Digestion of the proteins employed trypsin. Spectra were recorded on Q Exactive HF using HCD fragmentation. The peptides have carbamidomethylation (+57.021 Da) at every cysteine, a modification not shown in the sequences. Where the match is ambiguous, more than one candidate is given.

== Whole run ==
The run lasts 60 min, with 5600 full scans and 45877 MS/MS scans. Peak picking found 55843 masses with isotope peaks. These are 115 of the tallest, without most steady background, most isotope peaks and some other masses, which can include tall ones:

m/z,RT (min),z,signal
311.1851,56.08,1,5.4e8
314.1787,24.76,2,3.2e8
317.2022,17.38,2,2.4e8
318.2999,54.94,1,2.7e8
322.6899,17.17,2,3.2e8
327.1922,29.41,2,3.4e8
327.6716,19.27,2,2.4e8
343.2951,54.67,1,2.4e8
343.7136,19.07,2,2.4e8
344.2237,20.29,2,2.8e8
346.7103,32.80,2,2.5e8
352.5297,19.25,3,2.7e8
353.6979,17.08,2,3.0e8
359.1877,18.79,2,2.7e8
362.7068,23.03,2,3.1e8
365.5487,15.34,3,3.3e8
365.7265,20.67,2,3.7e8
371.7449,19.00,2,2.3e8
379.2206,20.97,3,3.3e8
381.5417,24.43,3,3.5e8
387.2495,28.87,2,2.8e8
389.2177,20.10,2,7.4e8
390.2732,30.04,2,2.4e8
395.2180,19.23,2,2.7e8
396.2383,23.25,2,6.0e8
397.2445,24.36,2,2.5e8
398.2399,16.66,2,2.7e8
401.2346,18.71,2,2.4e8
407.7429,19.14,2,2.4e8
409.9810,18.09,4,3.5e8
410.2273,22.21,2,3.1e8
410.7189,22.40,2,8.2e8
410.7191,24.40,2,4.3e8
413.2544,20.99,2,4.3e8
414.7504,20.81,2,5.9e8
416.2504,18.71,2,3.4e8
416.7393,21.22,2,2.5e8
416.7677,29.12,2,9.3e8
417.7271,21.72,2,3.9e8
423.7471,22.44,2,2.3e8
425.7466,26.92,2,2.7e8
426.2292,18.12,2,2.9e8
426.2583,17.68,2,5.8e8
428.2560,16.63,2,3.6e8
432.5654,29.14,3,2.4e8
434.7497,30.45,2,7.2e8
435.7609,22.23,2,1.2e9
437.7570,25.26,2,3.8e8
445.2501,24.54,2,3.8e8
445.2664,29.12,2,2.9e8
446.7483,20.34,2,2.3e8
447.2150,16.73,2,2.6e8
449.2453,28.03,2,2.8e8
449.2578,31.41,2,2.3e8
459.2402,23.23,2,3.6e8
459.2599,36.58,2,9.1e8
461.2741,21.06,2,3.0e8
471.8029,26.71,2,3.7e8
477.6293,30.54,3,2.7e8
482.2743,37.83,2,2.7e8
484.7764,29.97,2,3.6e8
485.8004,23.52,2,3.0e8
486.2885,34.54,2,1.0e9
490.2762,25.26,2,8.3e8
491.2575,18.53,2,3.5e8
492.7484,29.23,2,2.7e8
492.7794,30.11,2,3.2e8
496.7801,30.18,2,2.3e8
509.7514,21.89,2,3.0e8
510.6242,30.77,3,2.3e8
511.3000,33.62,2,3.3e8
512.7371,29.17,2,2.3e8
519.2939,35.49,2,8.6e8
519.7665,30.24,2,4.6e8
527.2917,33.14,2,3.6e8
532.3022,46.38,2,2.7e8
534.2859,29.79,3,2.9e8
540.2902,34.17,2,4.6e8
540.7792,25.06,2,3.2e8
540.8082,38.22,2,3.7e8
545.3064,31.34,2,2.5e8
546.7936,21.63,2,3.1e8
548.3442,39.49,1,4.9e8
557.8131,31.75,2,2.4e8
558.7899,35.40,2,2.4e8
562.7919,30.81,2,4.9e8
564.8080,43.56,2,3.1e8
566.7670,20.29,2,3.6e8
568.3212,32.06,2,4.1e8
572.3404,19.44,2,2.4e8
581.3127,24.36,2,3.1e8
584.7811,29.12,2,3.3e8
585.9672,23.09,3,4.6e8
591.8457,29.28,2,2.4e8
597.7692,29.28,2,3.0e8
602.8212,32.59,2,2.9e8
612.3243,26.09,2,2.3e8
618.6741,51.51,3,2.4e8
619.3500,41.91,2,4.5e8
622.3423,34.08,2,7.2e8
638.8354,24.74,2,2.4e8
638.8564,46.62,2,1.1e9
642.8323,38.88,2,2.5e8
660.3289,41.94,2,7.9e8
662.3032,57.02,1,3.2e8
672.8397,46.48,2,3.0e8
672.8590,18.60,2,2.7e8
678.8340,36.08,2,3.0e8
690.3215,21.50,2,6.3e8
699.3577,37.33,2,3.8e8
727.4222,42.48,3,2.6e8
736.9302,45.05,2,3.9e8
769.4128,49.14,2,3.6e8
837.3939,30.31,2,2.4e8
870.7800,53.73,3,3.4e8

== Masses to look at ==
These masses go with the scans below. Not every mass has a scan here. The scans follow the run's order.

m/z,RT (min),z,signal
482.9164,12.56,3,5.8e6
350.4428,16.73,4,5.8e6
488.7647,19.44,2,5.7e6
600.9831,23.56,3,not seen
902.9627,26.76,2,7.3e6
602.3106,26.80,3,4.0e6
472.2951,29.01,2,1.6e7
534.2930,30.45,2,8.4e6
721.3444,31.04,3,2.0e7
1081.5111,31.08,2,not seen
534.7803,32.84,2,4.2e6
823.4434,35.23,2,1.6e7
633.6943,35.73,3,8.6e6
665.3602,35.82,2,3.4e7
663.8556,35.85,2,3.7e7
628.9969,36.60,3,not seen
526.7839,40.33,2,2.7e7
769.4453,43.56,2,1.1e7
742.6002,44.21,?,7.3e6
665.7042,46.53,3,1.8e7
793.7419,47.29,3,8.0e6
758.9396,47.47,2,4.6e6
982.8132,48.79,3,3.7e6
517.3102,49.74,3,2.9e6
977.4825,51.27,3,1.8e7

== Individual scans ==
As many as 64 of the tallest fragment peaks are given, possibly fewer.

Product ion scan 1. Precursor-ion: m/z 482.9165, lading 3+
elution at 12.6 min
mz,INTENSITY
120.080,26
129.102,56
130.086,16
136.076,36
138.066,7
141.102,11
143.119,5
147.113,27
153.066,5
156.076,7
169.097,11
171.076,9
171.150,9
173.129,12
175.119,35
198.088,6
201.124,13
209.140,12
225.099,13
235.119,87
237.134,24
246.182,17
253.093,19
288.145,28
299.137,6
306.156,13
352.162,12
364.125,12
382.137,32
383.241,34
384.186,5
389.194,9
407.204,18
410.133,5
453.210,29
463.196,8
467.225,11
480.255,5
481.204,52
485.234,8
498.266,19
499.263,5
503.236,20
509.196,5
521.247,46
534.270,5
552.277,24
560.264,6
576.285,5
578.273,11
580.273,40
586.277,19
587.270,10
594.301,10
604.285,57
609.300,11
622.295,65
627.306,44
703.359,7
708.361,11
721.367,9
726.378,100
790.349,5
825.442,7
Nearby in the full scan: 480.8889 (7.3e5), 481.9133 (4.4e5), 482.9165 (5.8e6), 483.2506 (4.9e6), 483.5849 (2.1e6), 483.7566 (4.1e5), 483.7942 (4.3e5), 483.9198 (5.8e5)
Candidate: HPATNTVVEDHVK (prob. 0.99)
Assignments: 129.102 [y1-H2O], 130.086 [y1-NH3], 141.102 [internal PA-CO], 147.113 [y1], 169.097 [internal PA], 173.129 [internal TV-CO], 201.124 [internal TV], 209.140 [internal HV-CO], 225.099 [internal DH-CO], 235.119 [b2], 237.134 [internal HV], 246.182 [y2], 253.093 [internal DH], 288.145 [b3-H2O], 306.156 [b3], 352.162 [internal DHV], 364.125 [internal EDH-H2O], 382.137 [internal EDH], 383.241 [y3], 384.186 [internal PATN], 389.194 [b4-H2O], 407.204 [b4], 480.255 [y4-H2O], 481.204 [internal VEDH], 485.234 [internal PATNT], 498.266 [y4], 503.236 [b5-H2O], 521.247 [b5], 594.301 [a6], 604.285 [b6-H2O], 609.300 [y5-H2O], 622.295 [b6], 627.306 [y5], 703.359 [b7-H2O], 708.361 [y6-H2O], 721.367 [b7], 726.378 [y6], 825.442 [y7]

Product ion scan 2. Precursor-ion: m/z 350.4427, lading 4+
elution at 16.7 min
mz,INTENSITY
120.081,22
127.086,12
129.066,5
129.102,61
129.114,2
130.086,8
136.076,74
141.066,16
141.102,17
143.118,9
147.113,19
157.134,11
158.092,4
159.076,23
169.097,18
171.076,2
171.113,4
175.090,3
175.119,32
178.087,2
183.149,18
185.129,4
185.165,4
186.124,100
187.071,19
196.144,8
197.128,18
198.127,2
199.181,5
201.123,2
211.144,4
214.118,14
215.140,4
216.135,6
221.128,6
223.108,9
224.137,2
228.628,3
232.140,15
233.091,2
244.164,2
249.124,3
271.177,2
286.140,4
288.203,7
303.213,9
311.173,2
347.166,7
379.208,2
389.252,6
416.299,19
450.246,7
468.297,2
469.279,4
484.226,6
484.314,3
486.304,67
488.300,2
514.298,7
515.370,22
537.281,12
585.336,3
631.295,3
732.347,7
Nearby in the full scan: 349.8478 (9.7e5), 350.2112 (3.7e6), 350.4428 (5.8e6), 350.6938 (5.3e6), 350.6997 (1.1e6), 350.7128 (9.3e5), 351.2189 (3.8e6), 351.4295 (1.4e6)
Candidate: no confident match

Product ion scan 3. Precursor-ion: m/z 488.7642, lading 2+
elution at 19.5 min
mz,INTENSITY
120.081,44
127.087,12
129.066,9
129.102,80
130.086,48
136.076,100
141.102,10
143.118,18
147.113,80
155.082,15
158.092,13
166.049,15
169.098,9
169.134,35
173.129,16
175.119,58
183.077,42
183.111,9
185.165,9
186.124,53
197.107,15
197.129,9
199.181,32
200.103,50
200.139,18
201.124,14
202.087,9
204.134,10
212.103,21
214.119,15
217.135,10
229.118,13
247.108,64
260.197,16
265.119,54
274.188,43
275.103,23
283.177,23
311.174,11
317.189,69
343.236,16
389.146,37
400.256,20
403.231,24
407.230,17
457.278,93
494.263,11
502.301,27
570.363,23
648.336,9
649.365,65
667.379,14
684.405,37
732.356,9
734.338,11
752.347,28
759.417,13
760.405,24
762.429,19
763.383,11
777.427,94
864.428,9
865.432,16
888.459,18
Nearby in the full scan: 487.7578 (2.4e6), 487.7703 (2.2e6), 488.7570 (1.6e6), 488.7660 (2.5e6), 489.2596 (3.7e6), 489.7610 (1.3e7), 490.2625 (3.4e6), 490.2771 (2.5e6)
Candidate: AQQFVEVR (prob. 0.99)
Assignments: 120.081 [imm F], 158.092 [y1-NH3], 175.119 [y1], 183.077 [b2-NH3], 200.103 [b2], 274.188 [y2], 403.231 [y3], 502.301 [y4], 649.365 [y5], 759.417 [y6-H2O], 760.405 [y6-NH3], 777.427 [y6], 888.459 [y7-NH3]

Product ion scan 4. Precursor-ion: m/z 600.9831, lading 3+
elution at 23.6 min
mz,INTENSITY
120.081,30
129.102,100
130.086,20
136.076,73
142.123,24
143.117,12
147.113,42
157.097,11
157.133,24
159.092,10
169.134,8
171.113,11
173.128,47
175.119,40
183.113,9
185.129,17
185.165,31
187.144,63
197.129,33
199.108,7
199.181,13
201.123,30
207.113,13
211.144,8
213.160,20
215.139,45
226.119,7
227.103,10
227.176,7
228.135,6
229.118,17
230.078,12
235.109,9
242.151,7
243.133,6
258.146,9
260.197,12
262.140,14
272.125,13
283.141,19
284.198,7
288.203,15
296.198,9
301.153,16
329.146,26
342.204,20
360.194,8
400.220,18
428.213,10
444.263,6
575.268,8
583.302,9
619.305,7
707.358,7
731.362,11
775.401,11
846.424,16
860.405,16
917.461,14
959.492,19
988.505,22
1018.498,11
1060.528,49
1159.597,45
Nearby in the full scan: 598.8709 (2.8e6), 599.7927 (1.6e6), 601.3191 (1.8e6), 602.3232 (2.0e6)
Candidate: ITVGDGVVTVERPSEDK (prob. 0.99)
Assignments: 129.102 [y1-H2O], 130.086 [y1-NH3], 147.113 [y1], 187.144 [a2], 197.129 [b2-H2O], 215.139 [b2], 230.078 [internal GDG], 258.146 [internal TVG], 262.140 [y2], 272.125 [internal VGD], 296.198 [b3-H2O], 329.146 [internal VGDG], 575.268 [y5], 731.362 [y6], 860.405 [y7], 1060.528 [y9], 1159.597 [y10]

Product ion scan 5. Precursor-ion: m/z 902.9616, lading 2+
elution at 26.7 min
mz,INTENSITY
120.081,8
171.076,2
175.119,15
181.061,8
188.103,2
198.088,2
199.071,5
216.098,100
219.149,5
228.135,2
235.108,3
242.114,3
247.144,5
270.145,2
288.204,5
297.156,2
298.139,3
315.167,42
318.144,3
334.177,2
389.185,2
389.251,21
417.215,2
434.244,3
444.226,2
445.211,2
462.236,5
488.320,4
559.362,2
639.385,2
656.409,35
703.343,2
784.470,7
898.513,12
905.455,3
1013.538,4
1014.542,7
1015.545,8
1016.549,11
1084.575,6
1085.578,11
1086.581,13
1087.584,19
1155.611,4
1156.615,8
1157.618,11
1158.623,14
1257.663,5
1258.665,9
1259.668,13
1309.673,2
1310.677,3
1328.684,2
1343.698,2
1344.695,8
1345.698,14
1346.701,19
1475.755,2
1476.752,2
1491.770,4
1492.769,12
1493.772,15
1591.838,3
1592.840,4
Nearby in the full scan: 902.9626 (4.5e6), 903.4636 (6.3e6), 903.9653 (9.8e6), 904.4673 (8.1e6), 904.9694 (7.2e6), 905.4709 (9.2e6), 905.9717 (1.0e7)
Candidate: SQVFSTAADNQPAVTIR (prob. 0.99)
Assignments: 120.081 [imm F], 175.119 [y1], 188.103 [a2], 198.088 [b2-H2O], 199.071 [b2-NH3], 216.098 [b2], 219.149 [internal VF-CO], 228.135 [internal QV], 235.108 [internal FS], 247.144 [internal VF], 288.204 [y2], 297.156 [b3-H2O], 298.139 [b3-NH3], 315.167 [b3], 334.177 [internal VFS], 389.251 [y3], 444.226 [b4-H2O], 445.211 [b4-NH3], 462.236 [b4], 488.320 [y4], 559.362 [y5], 639.385 [y6-NH3], 656.409 [y6], 703.343 [b7-H2O], 784.470 [y7], 898.513 [y8], 1013.538 [y9], 1084.575 [y10], 1155.611 [y11], 1343.698 [y13]

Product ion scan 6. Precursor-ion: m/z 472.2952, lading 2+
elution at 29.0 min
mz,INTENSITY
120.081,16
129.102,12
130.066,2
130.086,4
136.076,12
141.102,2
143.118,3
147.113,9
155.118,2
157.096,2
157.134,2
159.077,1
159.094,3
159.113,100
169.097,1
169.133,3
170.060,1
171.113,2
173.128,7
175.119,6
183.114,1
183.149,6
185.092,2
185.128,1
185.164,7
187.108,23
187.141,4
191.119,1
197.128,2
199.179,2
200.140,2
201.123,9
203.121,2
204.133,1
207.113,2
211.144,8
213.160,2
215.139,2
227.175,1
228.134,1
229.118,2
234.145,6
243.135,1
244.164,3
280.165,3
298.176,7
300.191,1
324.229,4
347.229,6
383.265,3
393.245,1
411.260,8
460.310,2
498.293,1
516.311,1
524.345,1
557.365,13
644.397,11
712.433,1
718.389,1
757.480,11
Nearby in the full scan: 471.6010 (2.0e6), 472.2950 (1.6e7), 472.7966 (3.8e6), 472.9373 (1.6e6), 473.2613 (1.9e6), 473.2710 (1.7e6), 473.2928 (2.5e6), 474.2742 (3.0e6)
Candidate: SVISPLLSK (prob. 0.99)
Assignments: 129.102 [y1-H2O], 130.086 [y1-NH3], 147.113 [y1], 157.096 [internal SP-CO], 159.113 [a2], 169.097 [b2-H2O], 173.128 [internal IS-CO], 183.114 [internal IS-H2O], 183.149 [internal PL-CO], 185.092 [internal SP], 185.164 [internal VI-CO], 187.108 [b2], 199.179 [internal LL-CO], 201.123 [internal IS], 211.144 [internal PL], 213.160 [internal VI], 227.175 [internal LL], 234.145 [y2], 280.165 [internal ISP-H2O], 298.176 [internal ISP], 300.191 [b3], 324.229 [internal PLL], 347.229 [y3], 411.260 [internal ISPL], 460.310 [y4], 557.365 [y5], 644.397 [y6], 757.480 [y7]

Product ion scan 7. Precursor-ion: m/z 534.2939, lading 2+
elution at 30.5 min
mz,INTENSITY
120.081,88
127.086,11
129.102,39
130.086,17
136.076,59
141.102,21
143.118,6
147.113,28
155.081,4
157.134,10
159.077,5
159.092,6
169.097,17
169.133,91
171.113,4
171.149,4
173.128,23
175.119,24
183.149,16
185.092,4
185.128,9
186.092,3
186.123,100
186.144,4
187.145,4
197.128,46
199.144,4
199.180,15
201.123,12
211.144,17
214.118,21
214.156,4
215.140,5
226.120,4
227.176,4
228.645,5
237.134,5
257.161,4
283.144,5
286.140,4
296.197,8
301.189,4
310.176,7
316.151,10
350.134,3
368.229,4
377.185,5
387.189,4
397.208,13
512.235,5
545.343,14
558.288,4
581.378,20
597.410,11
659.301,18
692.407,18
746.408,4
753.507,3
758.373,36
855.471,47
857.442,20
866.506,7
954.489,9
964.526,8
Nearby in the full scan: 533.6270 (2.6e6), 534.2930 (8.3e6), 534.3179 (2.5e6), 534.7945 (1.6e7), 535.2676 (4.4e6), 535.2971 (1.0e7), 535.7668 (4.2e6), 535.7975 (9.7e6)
Candidate: IPVVFDSYK (prob. 0.99)
Assignments: 120.081 [imm F], 129.102 [y1-H2O], 130.086 [y1-NH3], 136.076 [imm Y], 147.113 [y1], 183.149 [a2], 211.144 [b2], 296.197 [internal PVV], 310.176 [y2], 350.134 [internal FDS], 397.208 [y3], 512.235 [y4], 558.288 [internal PVVFD], 659.301 [y5], 758.373 [y6], 857.442 [y7], 954.489 [y8]

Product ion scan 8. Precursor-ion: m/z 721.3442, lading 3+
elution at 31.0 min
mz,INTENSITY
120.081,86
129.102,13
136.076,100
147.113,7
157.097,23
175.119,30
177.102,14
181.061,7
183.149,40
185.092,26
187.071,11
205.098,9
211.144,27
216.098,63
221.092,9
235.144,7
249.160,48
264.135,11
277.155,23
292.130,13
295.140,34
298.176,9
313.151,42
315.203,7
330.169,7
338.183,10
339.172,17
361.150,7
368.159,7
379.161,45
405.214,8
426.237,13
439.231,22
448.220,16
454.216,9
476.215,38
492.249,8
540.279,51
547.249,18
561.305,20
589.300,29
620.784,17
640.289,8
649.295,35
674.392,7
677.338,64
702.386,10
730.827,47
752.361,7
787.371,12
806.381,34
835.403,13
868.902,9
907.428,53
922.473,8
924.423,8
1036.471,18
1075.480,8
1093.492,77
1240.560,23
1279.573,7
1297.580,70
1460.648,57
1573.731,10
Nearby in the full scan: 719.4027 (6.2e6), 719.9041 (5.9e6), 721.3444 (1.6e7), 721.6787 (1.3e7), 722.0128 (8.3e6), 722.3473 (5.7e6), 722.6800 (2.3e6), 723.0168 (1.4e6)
Candidate: LPSQYIYGFGETEHTTYR (prob. 0.99)
Assignments: 120.081 [imm F], 136.076 [imm Y], 157.097 [internal PS-CO], 175.119 [y1], 177.102 [internal GF-CO], 183.149 [a2], 185.092 [internal PS], 187.071 [internal GE], 205.098 [internal GF], 211.144 [b2], 216.098 [internal SQ], 221.092 [internal YG], 249.160 [internal YI-CO], 264.135 [internal QY-CO], 277.155 [internal YI], 292.130 [internal QY], 295.140 [internal PSQ-H2O], 298.176 [b3], 313.151 [internal PSQ], 330.169 [y5-H2O++], 338.183 [y2], 339.172 [y5++], 361.150 [internal SQY-H2O], 368.159 [internal YGF], 379.161 [internal SQY], 405.214 [internal QYI], 426.237 [b4], 439.231 [y3], 454.216 [y7++], 476.215 [internal PSQY], 492.249 [internal SQYI], 540.279 [y4], 547.249 [y9++], 561.305 [a5], 589.300 [b5], 620.784 [y10++], 640.289 [y11-H2O++], 649.295 [y11++], 674.392 [a6], 677.338 [y5], 702.386 [b6], 730.827 [y12++], 752.361 [internal PSQYIY], 787.371 [y13++], 806.381 [y6], 868.902 [y14++], 907.428 [y7], 922.473 [b8], 924.423 [y15-NH3++], 1036.471 [y8], 1075.480 [y9-H2O], 1093.492 [y9], 1240.560 [y10], 1279.573 [y11-H2O], 1297.580 [y11], 1460.648 [y12], 1573.731 [y13]

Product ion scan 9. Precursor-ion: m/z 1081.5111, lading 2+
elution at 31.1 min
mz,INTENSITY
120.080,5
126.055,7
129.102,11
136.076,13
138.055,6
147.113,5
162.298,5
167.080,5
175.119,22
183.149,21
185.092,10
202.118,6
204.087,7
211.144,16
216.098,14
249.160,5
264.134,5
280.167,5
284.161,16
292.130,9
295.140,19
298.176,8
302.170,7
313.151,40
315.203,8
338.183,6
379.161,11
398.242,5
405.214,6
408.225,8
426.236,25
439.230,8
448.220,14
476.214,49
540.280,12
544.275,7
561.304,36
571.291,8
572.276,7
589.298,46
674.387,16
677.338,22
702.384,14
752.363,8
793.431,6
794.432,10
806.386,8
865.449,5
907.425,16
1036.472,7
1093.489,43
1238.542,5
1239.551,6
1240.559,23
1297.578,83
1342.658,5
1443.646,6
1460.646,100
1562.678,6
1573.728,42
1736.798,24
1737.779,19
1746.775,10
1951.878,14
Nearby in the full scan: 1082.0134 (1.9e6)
The same neutral mass as scan 8, in a different charge state and at about the same time. Shared peaks include that scan's y6, y7, y8, y9, y10, y11, y12 and y13.
Candidate: LPSQYIYGFGETEHTTYR (prob. 0.99)
Assignments: 120.080 [imm F], 136.076 [imm Y], 167.080 [internal PS-H2O], 175.119 [y1], 183.149 [a2], 185.092 [internal PS], 211.144 [b2], 216.098 [internal SQ], 264.134 [internal QY-CO], 280.167 [b3-H2O], 292.130 [internal QY], 295.140 [internal PSQ-H2O], 298.176 [b3], 313.151 [internal PSQ], 338.183 [y2], 379.161 [internal SQY], 398.242 [a4], 405.214 [internal QYI], 408.225 [b4-H2O], 426.236 [b4], 439.230 [y3], 476.214 [internal PSQY], 540.280 [y4], 561.304 [a5], 571.291 [b5-H2O], 572.276 [b5-NH3], 589.298 [b5], 674.387 [a6], 677.338 [y5], 702.384 [b6], 752.363 [internal PSQYIY], 806.386 [y6], 865.449 [b7], 907.425 [y7], 1036.472 [y8], 1093.489 [y9], 1240.559 [y10], 1297.578 [y11], 1460.646 [y12], 1573.728 [y13], 1736.798 [y14], 1951.878 [y16]

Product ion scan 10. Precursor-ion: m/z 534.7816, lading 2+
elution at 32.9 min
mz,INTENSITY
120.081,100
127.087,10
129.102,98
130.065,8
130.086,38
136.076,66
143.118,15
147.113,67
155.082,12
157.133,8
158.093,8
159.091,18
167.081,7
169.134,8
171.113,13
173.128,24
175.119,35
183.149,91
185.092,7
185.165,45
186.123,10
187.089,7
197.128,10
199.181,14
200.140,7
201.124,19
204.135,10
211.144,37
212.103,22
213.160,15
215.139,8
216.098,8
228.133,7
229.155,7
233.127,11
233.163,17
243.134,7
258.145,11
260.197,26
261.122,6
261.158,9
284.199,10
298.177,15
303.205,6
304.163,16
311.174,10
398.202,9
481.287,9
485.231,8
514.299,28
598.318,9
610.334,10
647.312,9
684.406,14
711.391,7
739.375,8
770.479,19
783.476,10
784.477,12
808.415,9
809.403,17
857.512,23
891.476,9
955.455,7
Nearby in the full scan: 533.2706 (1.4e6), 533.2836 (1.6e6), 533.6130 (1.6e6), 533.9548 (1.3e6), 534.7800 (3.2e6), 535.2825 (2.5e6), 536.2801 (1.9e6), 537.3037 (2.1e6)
Candidate: LSM(ox)QWFLK (prob. 0.95)
Assignments: 120.081 [imm F], 129.102 [y1-H2O], 130.086 [y1-NH3], 147.113 [y1], 159.091 [imm W], 173.128 [a2], 201.124 [b2], 260.197 [y2], 891.476 [y7-CH4SO], 955.455 [y7]
Probably mixed in: IGIVGLPNVGK (2+, m/z 533.84): 171.113 [b2], 204.135 [y2], 284.199 [b3], 303.205 [y3], 514.299 [y5], 684.406 [y7], 783.476 [y8]

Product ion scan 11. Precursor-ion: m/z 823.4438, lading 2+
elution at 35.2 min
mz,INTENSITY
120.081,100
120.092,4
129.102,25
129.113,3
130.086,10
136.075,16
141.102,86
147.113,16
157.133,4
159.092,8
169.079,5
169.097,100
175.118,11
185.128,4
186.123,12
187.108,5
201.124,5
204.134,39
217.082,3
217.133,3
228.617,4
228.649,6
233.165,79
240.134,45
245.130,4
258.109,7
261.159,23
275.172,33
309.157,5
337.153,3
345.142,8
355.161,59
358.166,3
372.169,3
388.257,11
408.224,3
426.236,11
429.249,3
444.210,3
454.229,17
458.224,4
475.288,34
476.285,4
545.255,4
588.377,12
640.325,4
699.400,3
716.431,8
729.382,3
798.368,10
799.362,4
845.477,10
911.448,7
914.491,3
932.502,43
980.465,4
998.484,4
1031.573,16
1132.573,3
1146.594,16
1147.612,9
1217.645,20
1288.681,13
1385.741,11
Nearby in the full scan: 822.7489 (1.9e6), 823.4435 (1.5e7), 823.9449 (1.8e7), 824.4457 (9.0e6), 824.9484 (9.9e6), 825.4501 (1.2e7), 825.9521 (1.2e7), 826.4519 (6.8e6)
Candidate: LFPAADVSEQISLAGK (prob. 0.99)
Assignments: 120.081 [imm F], 129.102 [y1-H2O], 130.086 [y1-NH3], 141.102 [internal PA-CO], 147.113 [y1], 157.133 [internal LA-CO], 169.097 [internal PA], 185.128 [internal LA], 186.123 [y2-H2O], 187.108 [y2-NH3], 201.124 [internal IS], 204.134 [y2], 217.082 [internal SE], 217.133 [internal FP-CO], 233.165 [a2], 240.134 [internal PAA], 245.130 [internal FP], 258.109 [internal EQ], 261.159 [b2], 275.172 [y3], 345.142 [internal SEQ], 355.161 [internal PAAD], 388.257 [y4], 429.249 [b4], 444.210 [internal VSEQ], 454.229 [internal PAADV], 458.224 [internal SEQI], 475.288 [y5], 588.377 [y6], 699.400 [y7-NH3], 716.431 [y7], 845.477 [y8], 914.491 [y9-H2O], 932.502 [y9], 1031.573 [y10], 1146.594 [y11], 1217.645 [y12], 1288.681 [y13], 1385.741 [y14]

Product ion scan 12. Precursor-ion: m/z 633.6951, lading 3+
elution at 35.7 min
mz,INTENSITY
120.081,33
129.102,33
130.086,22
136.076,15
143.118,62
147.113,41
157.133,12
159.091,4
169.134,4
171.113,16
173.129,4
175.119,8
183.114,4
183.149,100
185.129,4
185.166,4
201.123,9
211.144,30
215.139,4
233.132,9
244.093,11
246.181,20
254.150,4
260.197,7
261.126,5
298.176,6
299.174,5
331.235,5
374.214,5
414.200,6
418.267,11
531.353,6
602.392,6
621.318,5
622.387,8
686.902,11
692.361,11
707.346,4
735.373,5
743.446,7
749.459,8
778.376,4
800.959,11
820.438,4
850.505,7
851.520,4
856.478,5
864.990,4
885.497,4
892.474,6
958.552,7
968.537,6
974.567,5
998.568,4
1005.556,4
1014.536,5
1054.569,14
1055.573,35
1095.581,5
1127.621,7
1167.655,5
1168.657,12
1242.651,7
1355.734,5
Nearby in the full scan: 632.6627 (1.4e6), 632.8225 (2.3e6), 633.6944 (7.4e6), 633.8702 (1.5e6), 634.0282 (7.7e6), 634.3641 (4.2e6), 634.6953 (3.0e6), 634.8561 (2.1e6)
Candidate: GLQDIEIRPQVSGFIVK (prob. 0.99)
Assignments: 120.081 [imm F], 129.102 [y1-H2O], 130.086 [y1-NH3], 143.118 [a2], 147.113 [y1], 171.113 [b2], 246.181 [y2], 299.174 [b3], 414.200 [b4], 622.387 [y11++], 686.902 [y12++], 743.446 [y13++], 749.459 [y7], 800.959 [y14++], 856.478 [y15-NH3++], 864.990 [y15++], 974.567 [y9], 1005.556 [b9-NH3]

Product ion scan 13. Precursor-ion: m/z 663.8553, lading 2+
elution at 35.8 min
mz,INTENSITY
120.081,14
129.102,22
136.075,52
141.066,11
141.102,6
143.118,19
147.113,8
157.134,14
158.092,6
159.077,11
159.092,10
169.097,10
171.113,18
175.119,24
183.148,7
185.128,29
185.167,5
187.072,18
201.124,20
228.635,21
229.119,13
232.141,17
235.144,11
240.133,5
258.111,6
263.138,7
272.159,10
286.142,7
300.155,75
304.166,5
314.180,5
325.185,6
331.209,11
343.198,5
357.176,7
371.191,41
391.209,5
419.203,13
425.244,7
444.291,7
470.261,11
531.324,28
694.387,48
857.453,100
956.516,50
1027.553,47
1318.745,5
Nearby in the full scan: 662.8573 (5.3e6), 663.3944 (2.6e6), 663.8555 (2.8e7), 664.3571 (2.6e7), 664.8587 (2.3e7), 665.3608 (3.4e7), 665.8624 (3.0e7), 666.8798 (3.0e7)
Candidate: ADIAVYYSLVGR (prob. 0.99)
Assignments: 136.075 [imm Y], 143.118 [internal AV-CO], 157.134 [internal IA-CO], 158.092 [y1-NH3], 159.077 [a2], 171.113 [internal AV], 175.119 [y1], 185.128 [internal IA], 187.072 [b2], 201.124 [internal SL], 229.119 [internal DI], 232.141 [y2], 235.144 [internal VY-CO], 263.138 [internal VY], 272.159 [a3], 300.155 [b3], 314.180 [y3-NH3], 331.209 [y3], 343.198 [a4], 371.191 [b4], 444.291 [y4], 470.261 [b5], 531.324 [y5], 694.387 [y6], 857.453 [y7], 956.516 [y8], 1027.553 [y9]

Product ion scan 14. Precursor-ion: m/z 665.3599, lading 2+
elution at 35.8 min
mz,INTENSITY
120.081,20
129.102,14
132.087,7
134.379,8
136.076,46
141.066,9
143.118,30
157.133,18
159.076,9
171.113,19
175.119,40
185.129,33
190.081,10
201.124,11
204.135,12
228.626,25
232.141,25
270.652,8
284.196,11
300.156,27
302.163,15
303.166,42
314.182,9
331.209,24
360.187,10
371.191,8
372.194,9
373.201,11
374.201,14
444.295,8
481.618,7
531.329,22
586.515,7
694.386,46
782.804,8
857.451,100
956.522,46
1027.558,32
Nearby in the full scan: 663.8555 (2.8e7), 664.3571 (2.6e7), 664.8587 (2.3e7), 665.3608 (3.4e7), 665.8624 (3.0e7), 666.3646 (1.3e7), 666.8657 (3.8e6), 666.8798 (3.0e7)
Candidate: ADIAVYYSLVGR with an M+3 precursor (prob. 0.99)
Assignments: 136.076 [imm Y], 143.118 [internal AV-CO], 157.133 [internal IA-CO], 159.076 [a2], 171.113 [internal AV], 175.119 [y1], 185.129 [internal IA], 201.124 [internal SL], 232.141 [y2], 284.196 [internal IAV], 300.156 [b3], 314.182 [y3-NH3], 331.209 [y3], 371.191 [b4], 444.295 [y4], 531.329 [y5], 694.386 [y6], 857.451 [y7], 956.522 [y8], 1027.558 [y9]

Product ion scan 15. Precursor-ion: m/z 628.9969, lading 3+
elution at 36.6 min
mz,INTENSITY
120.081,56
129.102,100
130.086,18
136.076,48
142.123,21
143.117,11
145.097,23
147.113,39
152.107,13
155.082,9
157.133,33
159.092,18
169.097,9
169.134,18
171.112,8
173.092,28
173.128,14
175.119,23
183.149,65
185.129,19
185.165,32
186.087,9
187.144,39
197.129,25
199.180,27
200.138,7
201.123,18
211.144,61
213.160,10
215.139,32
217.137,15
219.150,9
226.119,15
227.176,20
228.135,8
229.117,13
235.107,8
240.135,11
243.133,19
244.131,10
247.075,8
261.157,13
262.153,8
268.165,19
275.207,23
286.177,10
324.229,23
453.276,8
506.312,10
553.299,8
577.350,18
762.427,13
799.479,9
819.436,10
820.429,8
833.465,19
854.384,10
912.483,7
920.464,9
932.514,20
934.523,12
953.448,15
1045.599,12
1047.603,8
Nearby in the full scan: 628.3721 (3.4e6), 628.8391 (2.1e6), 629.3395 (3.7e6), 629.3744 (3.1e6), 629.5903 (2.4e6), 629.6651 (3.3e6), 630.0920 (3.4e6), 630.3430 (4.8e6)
Candidate: GAMLTHENVVANAAAFLR (prob. 0.90)
Assignments: 120.081 [imm F], 175.119 [y1], 506.312 [y4], 577.350 [y5], 762.427 [y7], 833.465 [y8], 854.384 [b8], 932.514 [y9], 953.448 [b9]

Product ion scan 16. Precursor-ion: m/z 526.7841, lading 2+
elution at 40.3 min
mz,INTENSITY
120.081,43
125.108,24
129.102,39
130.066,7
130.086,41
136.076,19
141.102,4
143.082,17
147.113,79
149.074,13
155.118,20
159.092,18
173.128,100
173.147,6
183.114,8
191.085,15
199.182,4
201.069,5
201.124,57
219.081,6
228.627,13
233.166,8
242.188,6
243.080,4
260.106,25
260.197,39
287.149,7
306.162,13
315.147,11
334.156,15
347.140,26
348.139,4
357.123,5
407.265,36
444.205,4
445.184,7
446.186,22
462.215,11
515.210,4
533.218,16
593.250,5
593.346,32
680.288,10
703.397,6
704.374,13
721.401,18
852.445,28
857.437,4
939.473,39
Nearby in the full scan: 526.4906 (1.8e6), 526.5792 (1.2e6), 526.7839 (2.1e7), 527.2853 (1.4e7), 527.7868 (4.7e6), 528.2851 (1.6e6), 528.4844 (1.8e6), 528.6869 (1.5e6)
Against scan 10, the neutral mass is about 16.00 Da lighter. Shared peaks include scan 10's b2, y1 and y2. Shifted by that mass: scan 10's y7 to 939.473.
Candidate: LSMQWFLK (prob. 0.99)
Assignments: 120.081 [imm F], 129.102 [y1-H2O], 130.086 [y1-NH3], 147.113 [y1], 159.092 [imm W], 173.128 [a2], 183.114 [b2-H2O], 191.085 [internal SM-CO], 201.069 [internal SM-H2O], 201.124 [b2], 219.081 [internal SM], 242.188 [y2-H2O], 260.106 [internal MQ], 260.197 [y2], 287.149 [internal QW-CO], 306.162 [internal WF-CO], 315.147 [internal QW], 334.156 [internal WF], 347.140 [internal SMQ], 407.265 [y3], 446.186 [internal MQW], 462.215 [internal QWF], 533.218 [internal SMQW], 593.250 [internal MQWF], 593.346 [y4], 704.374 [y5-NH3], 721.401 [y5], 852.445 [y6], 939.473 [y7]

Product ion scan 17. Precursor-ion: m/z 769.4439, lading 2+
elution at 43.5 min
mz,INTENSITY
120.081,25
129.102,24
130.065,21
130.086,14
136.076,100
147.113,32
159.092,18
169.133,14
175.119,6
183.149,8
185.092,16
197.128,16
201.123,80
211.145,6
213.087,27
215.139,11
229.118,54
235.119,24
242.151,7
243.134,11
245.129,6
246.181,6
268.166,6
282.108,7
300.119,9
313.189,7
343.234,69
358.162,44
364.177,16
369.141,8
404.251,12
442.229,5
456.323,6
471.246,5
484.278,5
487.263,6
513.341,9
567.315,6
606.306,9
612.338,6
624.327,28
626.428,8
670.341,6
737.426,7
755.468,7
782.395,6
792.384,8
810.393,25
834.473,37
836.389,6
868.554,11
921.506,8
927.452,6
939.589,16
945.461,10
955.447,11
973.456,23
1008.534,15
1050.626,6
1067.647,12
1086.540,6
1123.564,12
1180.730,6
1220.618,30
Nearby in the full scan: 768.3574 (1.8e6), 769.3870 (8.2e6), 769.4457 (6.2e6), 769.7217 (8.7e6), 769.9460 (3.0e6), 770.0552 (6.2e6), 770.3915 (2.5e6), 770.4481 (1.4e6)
Candidate: DLEIQALELGIPVK (prob. 0.99)
Assignments: 129.102 [y1-H2O], 130.086 [y1-NH3], 147.113 [y1], 201.123 [a2], 229.118 [b2], 246.181 [y2], 268.166 [internal GIP], 313.189 [internal IQA], 343.234 [y3], 358.162 [b3], 442.229 [internal EIQA], 456.323 [y4], 471.246 [b4], 484.278 [internal LEIQ], 513.341 [y5], 626.428 [y6], 670.341 [b6], 755.468 [y7], 868.554 [y8], 939.589 [y9], 1008.534 [b9-NH3], 1050.626 [y10-NH3], 1067.647 [y10], 1180.730 [y11]
Probably mixed in: HPFLEWYIPDSSPLGYSGLK (3+, m/z 769.39): 235.119 [b2], 404.251 [y4], 567.315 [y5], 810.393 [b6], 834.473 [y8], 921.506 [y9], 973.456 [b7], 1086.540 [b8], 1123.564 [y11], 1220.618 [y12]

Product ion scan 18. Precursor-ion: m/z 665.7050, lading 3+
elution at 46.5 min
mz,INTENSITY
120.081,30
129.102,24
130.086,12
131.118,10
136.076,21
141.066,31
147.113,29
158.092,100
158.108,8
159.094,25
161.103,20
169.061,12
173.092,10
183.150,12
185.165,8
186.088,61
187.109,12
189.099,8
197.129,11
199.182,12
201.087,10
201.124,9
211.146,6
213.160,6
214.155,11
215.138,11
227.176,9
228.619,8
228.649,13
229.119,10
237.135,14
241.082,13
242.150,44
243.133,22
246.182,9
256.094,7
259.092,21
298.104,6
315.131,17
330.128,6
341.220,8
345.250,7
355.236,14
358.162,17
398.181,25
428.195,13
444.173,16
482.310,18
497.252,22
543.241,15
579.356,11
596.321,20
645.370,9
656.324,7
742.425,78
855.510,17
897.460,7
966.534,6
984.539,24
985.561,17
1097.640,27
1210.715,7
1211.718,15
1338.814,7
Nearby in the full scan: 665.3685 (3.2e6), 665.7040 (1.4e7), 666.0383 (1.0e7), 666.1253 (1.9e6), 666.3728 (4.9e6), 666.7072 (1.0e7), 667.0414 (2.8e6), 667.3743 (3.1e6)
Candidate: NAEEVLQLLEIPYHVVK with an M+1 precursor (prob. 0.99)
Assignments: 129.102 [y1-H2O], 130.086 [y1-NH3], 136.076 [imm Y], 147.113 [y1], 158.092 [a2], 159.094 [a2 isotope], 169.061 [b2-NH3], 173.092 [internal AE-CO], 183.150 [internal IP-CO], 185.165 [internal VL-CO], 186.088 [b2], 199.182 [internal LL-CO], 201.087 [internal AE], 201.124 [internal EV-CO], 211.146 [internal IP], 213.160 [internal VL], 214.155 [internal LQ-CO], 215.138 [internal LE-CO], 227.176 [internal LL], 229.119 [internal EV], 237.135 [internal HV], 241.082 [internal EE-H2O], 242.150 [internal LQ], 243.133 [internal LE], 246.182 [y2], 259.092 [internal EE], 298.104 [b3-NH3], 315.131 [b3], 330.128 [internal AEE], 341.220 [internal VLQ], 345.250 [y3], 355.236 [internal LQL], 358.162 [internal EEV], 398.181 [internal PYH], 444.173 [b4], 482.310 [y4], 497.252 [internal PYHV], 543.241 [b5], 596.321 [internal PYHVV], 645.370 [y5], 656.324 [b6], 742.425 [y6], 855.510 [y7], 897.460 [b8], 966.534 [y8-H2O], 984.539 [y8], 1097.640 [y9], 1210.715 [y10], 1211.718 [y10 isotope]

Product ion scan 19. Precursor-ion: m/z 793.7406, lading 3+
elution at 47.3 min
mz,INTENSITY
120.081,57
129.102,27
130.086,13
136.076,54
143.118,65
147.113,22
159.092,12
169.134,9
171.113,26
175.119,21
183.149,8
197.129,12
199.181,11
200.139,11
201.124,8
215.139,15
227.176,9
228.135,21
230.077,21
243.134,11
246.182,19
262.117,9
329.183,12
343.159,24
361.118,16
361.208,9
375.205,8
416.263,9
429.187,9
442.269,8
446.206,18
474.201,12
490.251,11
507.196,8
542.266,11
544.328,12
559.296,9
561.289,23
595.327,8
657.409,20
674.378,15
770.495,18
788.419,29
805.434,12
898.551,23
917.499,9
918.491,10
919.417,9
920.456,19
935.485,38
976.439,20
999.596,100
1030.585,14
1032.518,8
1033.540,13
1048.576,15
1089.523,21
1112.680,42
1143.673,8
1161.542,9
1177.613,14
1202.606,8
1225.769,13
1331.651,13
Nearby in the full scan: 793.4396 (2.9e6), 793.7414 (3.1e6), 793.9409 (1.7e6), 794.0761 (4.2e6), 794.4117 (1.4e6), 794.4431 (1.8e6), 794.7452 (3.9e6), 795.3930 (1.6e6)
Candidate: AVGFENDKDILEIFNLAEDVK (prob. 0.99)
Assignments: 120.081 [imm F], 129.102 [y1-H2O], 130.086 [y1-NH3], 143.118 [a2], 147.113 [y1], 171.113 [b2], 200.139 [a3], 228.135 [b3], 246.182 [y2], 361.208 [y3], 375.205 [b4], 490.251 [y4], 561.289 [y5], 674.378 [y6], 788.419 [y7], 935.485 [y8], 976.439 [b9], 1048.576 [y9], 1089.523 [b10], 1177.613 [y10], 1202.606 [b11], 1331.651 [b12]
Probably mixed in: LTNLLIQATEELVK (2+, m/z 792.96): 215.139 [b2], 329.183 [b3], 442.269 [b4], 917.499 [y8], 1030.585 [y9]

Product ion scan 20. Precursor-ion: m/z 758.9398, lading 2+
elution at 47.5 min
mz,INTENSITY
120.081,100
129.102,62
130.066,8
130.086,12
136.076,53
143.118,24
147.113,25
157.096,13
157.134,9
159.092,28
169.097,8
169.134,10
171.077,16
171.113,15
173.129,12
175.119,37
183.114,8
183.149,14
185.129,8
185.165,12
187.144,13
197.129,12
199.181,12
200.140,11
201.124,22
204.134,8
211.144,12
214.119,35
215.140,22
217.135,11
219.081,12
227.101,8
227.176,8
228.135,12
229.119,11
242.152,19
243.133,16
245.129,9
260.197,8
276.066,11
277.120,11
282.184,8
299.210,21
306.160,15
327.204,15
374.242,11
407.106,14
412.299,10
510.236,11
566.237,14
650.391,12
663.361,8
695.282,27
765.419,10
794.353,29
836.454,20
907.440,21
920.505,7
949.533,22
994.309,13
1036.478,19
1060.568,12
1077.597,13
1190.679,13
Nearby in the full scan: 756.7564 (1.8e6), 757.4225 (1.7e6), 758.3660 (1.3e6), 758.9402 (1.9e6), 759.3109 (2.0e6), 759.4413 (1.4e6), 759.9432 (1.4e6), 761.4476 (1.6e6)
Candidate: GVGLLQLADYLNIK (prob. 0.99)
Assignments: 129.102 [a2], 130.086 [y1-NH3], 136.076 [imm Y], 147.113 [y1], 157.096 [b2], 214.119 [b3], 260.197 [y2], 299.210 [a4], 327.204 [b4], 374.242 [y3], 650.391 [y5], 765.419 [y6], 836.454 [y7], 949.533 [y8], 1060.568 [y9-NH3], 1077.597 [y9], 1190.679 [y10]
Probably mixed in: CDMVDDEEMLELVEMEMR (3+, m/z 758.64): 175.119 [y1], 276.066 [b2], 306.160 [y2], 407.106 [b3], 695.282 [y5], 794.353 [y6], 907.440 [y7], 994.309 [b8], 1036.478 [y8]

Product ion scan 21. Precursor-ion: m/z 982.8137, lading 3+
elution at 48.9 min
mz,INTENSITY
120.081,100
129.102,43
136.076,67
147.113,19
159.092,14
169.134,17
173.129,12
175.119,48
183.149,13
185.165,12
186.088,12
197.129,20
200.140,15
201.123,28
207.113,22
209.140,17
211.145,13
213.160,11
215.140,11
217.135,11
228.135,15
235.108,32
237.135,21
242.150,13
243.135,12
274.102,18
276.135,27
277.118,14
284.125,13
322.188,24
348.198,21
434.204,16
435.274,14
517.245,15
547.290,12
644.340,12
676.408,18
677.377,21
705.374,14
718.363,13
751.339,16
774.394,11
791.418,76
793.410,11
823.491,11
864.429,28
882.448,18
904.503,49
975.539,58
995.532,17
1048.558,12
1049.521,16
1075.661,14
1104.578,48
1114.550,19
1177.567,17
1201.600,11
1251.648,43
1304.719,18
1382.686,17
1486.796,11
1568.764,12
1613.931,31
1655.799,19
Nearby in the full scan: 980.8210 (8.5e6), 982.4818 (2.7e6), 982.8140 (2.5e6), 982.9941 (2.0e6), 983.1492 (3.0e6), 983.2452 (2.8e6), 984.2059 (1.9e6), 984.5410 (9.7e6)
Candidate: AYLAGM(ox)QIGQQISGEMFEAINNQLFR with an M+1 precursor (prob. 0.99)
Assignments: 120.081 [imm F], 136.076 [imm Y], 173.129 [internal IS-CO], 175.119 [y1], 186.088 [internal GQ], 200.140 [internal IN-CO], 201.123 [internal IS], 207.113 [a2], 228.135 [internal IN], 235.108 [b2], 242.150 [internal QI], 274.102 [internal SGE], 277.118 [internal FE], 322.188 [y2], 348.198 [b3], 435.274 [y3], 677.377 [y5], 751.339 [b7], 774.394 [y6-NH3], 791.418 [y6], 864.429 [b8], 904.503 [y7], 975.539 [y8], 1049.521 [b10], 1104.578 [y9], 1177.567 [b11], 1251.648 [y10], 1382.686 [y11], 1568.764 [y13], 1655.799 [y14]

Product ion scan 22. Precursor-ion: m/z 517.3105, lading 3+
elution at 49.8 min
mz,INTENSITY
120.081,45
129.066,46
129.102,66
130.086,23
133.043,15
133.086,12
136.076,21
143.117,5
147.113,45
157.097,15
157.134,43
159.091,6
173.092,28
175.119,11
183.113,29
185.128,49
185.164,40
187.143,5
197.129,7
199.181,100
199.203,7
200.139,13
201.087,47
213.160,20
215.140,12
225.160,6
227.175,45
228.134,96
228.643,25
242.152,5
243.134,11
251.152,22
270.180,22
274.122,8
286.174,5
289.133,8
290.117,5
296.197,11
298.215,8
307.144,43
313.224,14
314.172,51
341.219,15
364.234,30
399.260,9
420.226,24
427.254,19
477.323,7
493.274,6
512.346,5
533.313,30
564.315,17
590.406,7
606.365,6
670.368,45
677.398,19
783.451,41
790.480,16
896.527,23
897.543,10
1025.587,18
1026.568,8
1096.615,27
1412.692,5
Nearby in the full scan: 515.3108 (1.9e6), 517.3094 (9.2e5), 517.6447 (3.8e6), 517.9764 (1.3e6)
Candidate: AGVLLAEILHLLCK (prob. 0.99)
Assignments: 129.066 [b2], 129.102 [y1-H2O], 130.086 [y1-NH3], 133.043 [imm C(cam)], 147.113 [y1], 200.139 [a3], 228.134 [b3], 270.180 [internal GVL], 289.133 [y2-H2O], 290.117 [y2-NH3], 298.215 [internal LLA], 307.144 [y2], 313.224 [a4], 314.172 [internal LAE], 341.219 [b4], 364.234 [internal ILH], 420.226 [y3], 427.254 [internal LLAE], 493.274 [internal EILH], 533.313 [y4], 670.368 [y5], 783.451 [y6], 896.527 [y7], 1025.587 [y8], 1096.615 [y9]

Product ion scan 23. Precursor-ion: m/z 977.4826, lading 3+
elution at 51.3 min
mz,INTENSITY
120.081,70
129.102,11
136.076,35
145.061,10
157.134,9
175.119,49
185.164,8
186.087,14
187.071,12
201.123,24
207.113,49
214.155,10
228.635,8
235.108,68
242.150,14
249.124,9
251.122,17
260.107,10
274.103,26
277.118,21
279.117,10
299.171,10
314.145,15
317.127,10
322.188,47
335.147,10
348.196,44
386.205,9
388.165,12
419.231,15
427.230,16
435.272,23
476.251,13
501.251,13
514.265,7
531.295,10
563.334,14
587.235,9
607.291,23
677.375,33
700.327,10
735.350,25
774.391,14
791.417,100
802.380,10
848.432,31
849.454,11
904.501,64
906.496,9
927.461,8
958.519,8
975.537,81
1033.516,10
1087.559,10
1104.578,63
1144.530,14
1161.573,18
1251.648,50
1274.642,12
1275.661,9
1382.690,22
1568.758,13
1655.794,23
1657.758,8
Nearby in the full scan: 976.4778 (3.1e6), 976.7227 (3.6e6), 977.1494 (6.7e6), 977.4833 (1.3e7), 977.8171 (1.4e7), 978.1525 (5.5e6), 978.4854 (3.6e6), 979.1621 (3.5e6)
Candidate: AYLAGMQIGQQISGEMFEAINNQLFR with an M+1 precursor (prob. 0.99)
Assignments: 120.081 [imm F], 136.076 [imm Y], 145.061 [internal SG], 175.119 [y1], 186.087 [internal GQ], 187.071 [internal GE], 201.123 [internal IS], 207.113 [a2], 214.155 [internal QI-CO], 235.108 [b2], 242.150 [internal QI], 249.124 [internal FE-CO], 251.122 [internal MF-CO], 260.107 [internal MQ], 274.103 [internal SGE], 277.118 [internal FE], 279.117 [internal MF], 299.171 [internal QIG], 314.145 [internal GQQ], 317.127 [internal GMQ], 322.188 [y2], 348.196 [b3], 386.205 [internal QISG], 388.165 [internal AGMQ], 419.231 [b4], 427.230 [internal QIGQ], 435.272 [y3], 476.251 [b5], 563.334 [y4], 607.291 [b6], 677.375 [y5], 735.350 [b7], 774.391 [y6-NH3], 791.417 [y6], 848.432 [b8], 904.501 [y7], 958.519 [y8-NH3], 975.537 [y8], 1033.516 [b10], 1087.559 [y9-NH3], 1104.578 [y9], 1161.573 [b11], 1251.648 [y10], 1382.690 [y11], 1568.758 [y13], 1655.794 [y14]

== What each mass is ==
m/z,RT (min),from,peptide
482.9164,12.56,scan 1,HPATNTVVEDHVK
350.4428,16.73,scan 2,unknown
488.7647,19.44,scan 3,AQQFVEVR
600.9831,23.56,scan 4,ITVGDGVVTVERPSEDK
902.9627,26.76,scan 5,SQVFSTAADNQPAVTIR
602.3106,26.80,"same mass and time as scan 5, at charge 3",SQVFSTAADNQPAVTIR
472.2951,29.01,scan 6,SVISPLLSK
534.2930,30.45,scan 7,IPVVFDSYK
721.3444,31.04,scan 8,LPSQYIYGFGETEHTTYR
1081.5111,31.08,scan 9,LPSQYIYGFGETEHTTYR
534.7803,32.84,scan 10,LSM(ox)QWFLK
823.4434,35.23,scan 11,LFPAADVSEQISLAGK
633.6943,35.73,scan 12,GLQDIEIRPQVSGFIVK
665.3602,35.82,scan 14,ADIAVYYSLVGR with an M+3 precursor
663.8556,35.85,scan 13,ADIAVYYSLVGR
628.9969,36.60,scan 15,GAMLTHENVVANAAAFLR
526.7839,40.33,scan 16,LSMQWFLK
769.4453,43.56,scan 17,DLEIQALELGIPVK
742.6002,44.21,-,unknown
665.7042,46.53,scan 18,NAEEVLQLLEIPYHVVK with an M+1 precursor
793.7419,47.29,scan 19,AVGFENDKDILEIFNLAEDVK
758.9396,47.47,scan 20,GVGLLQLADYLNIK
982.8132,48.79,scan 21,AYLAGM(ox)QIGQQISGEMFEAINNQLFR with an M+1 precursor
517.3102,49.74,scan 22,AGVLLAEILHLLCK
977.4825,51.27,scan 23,AYLAGMQIGQQISGEMFEAINNQLFR with an M+1 precursor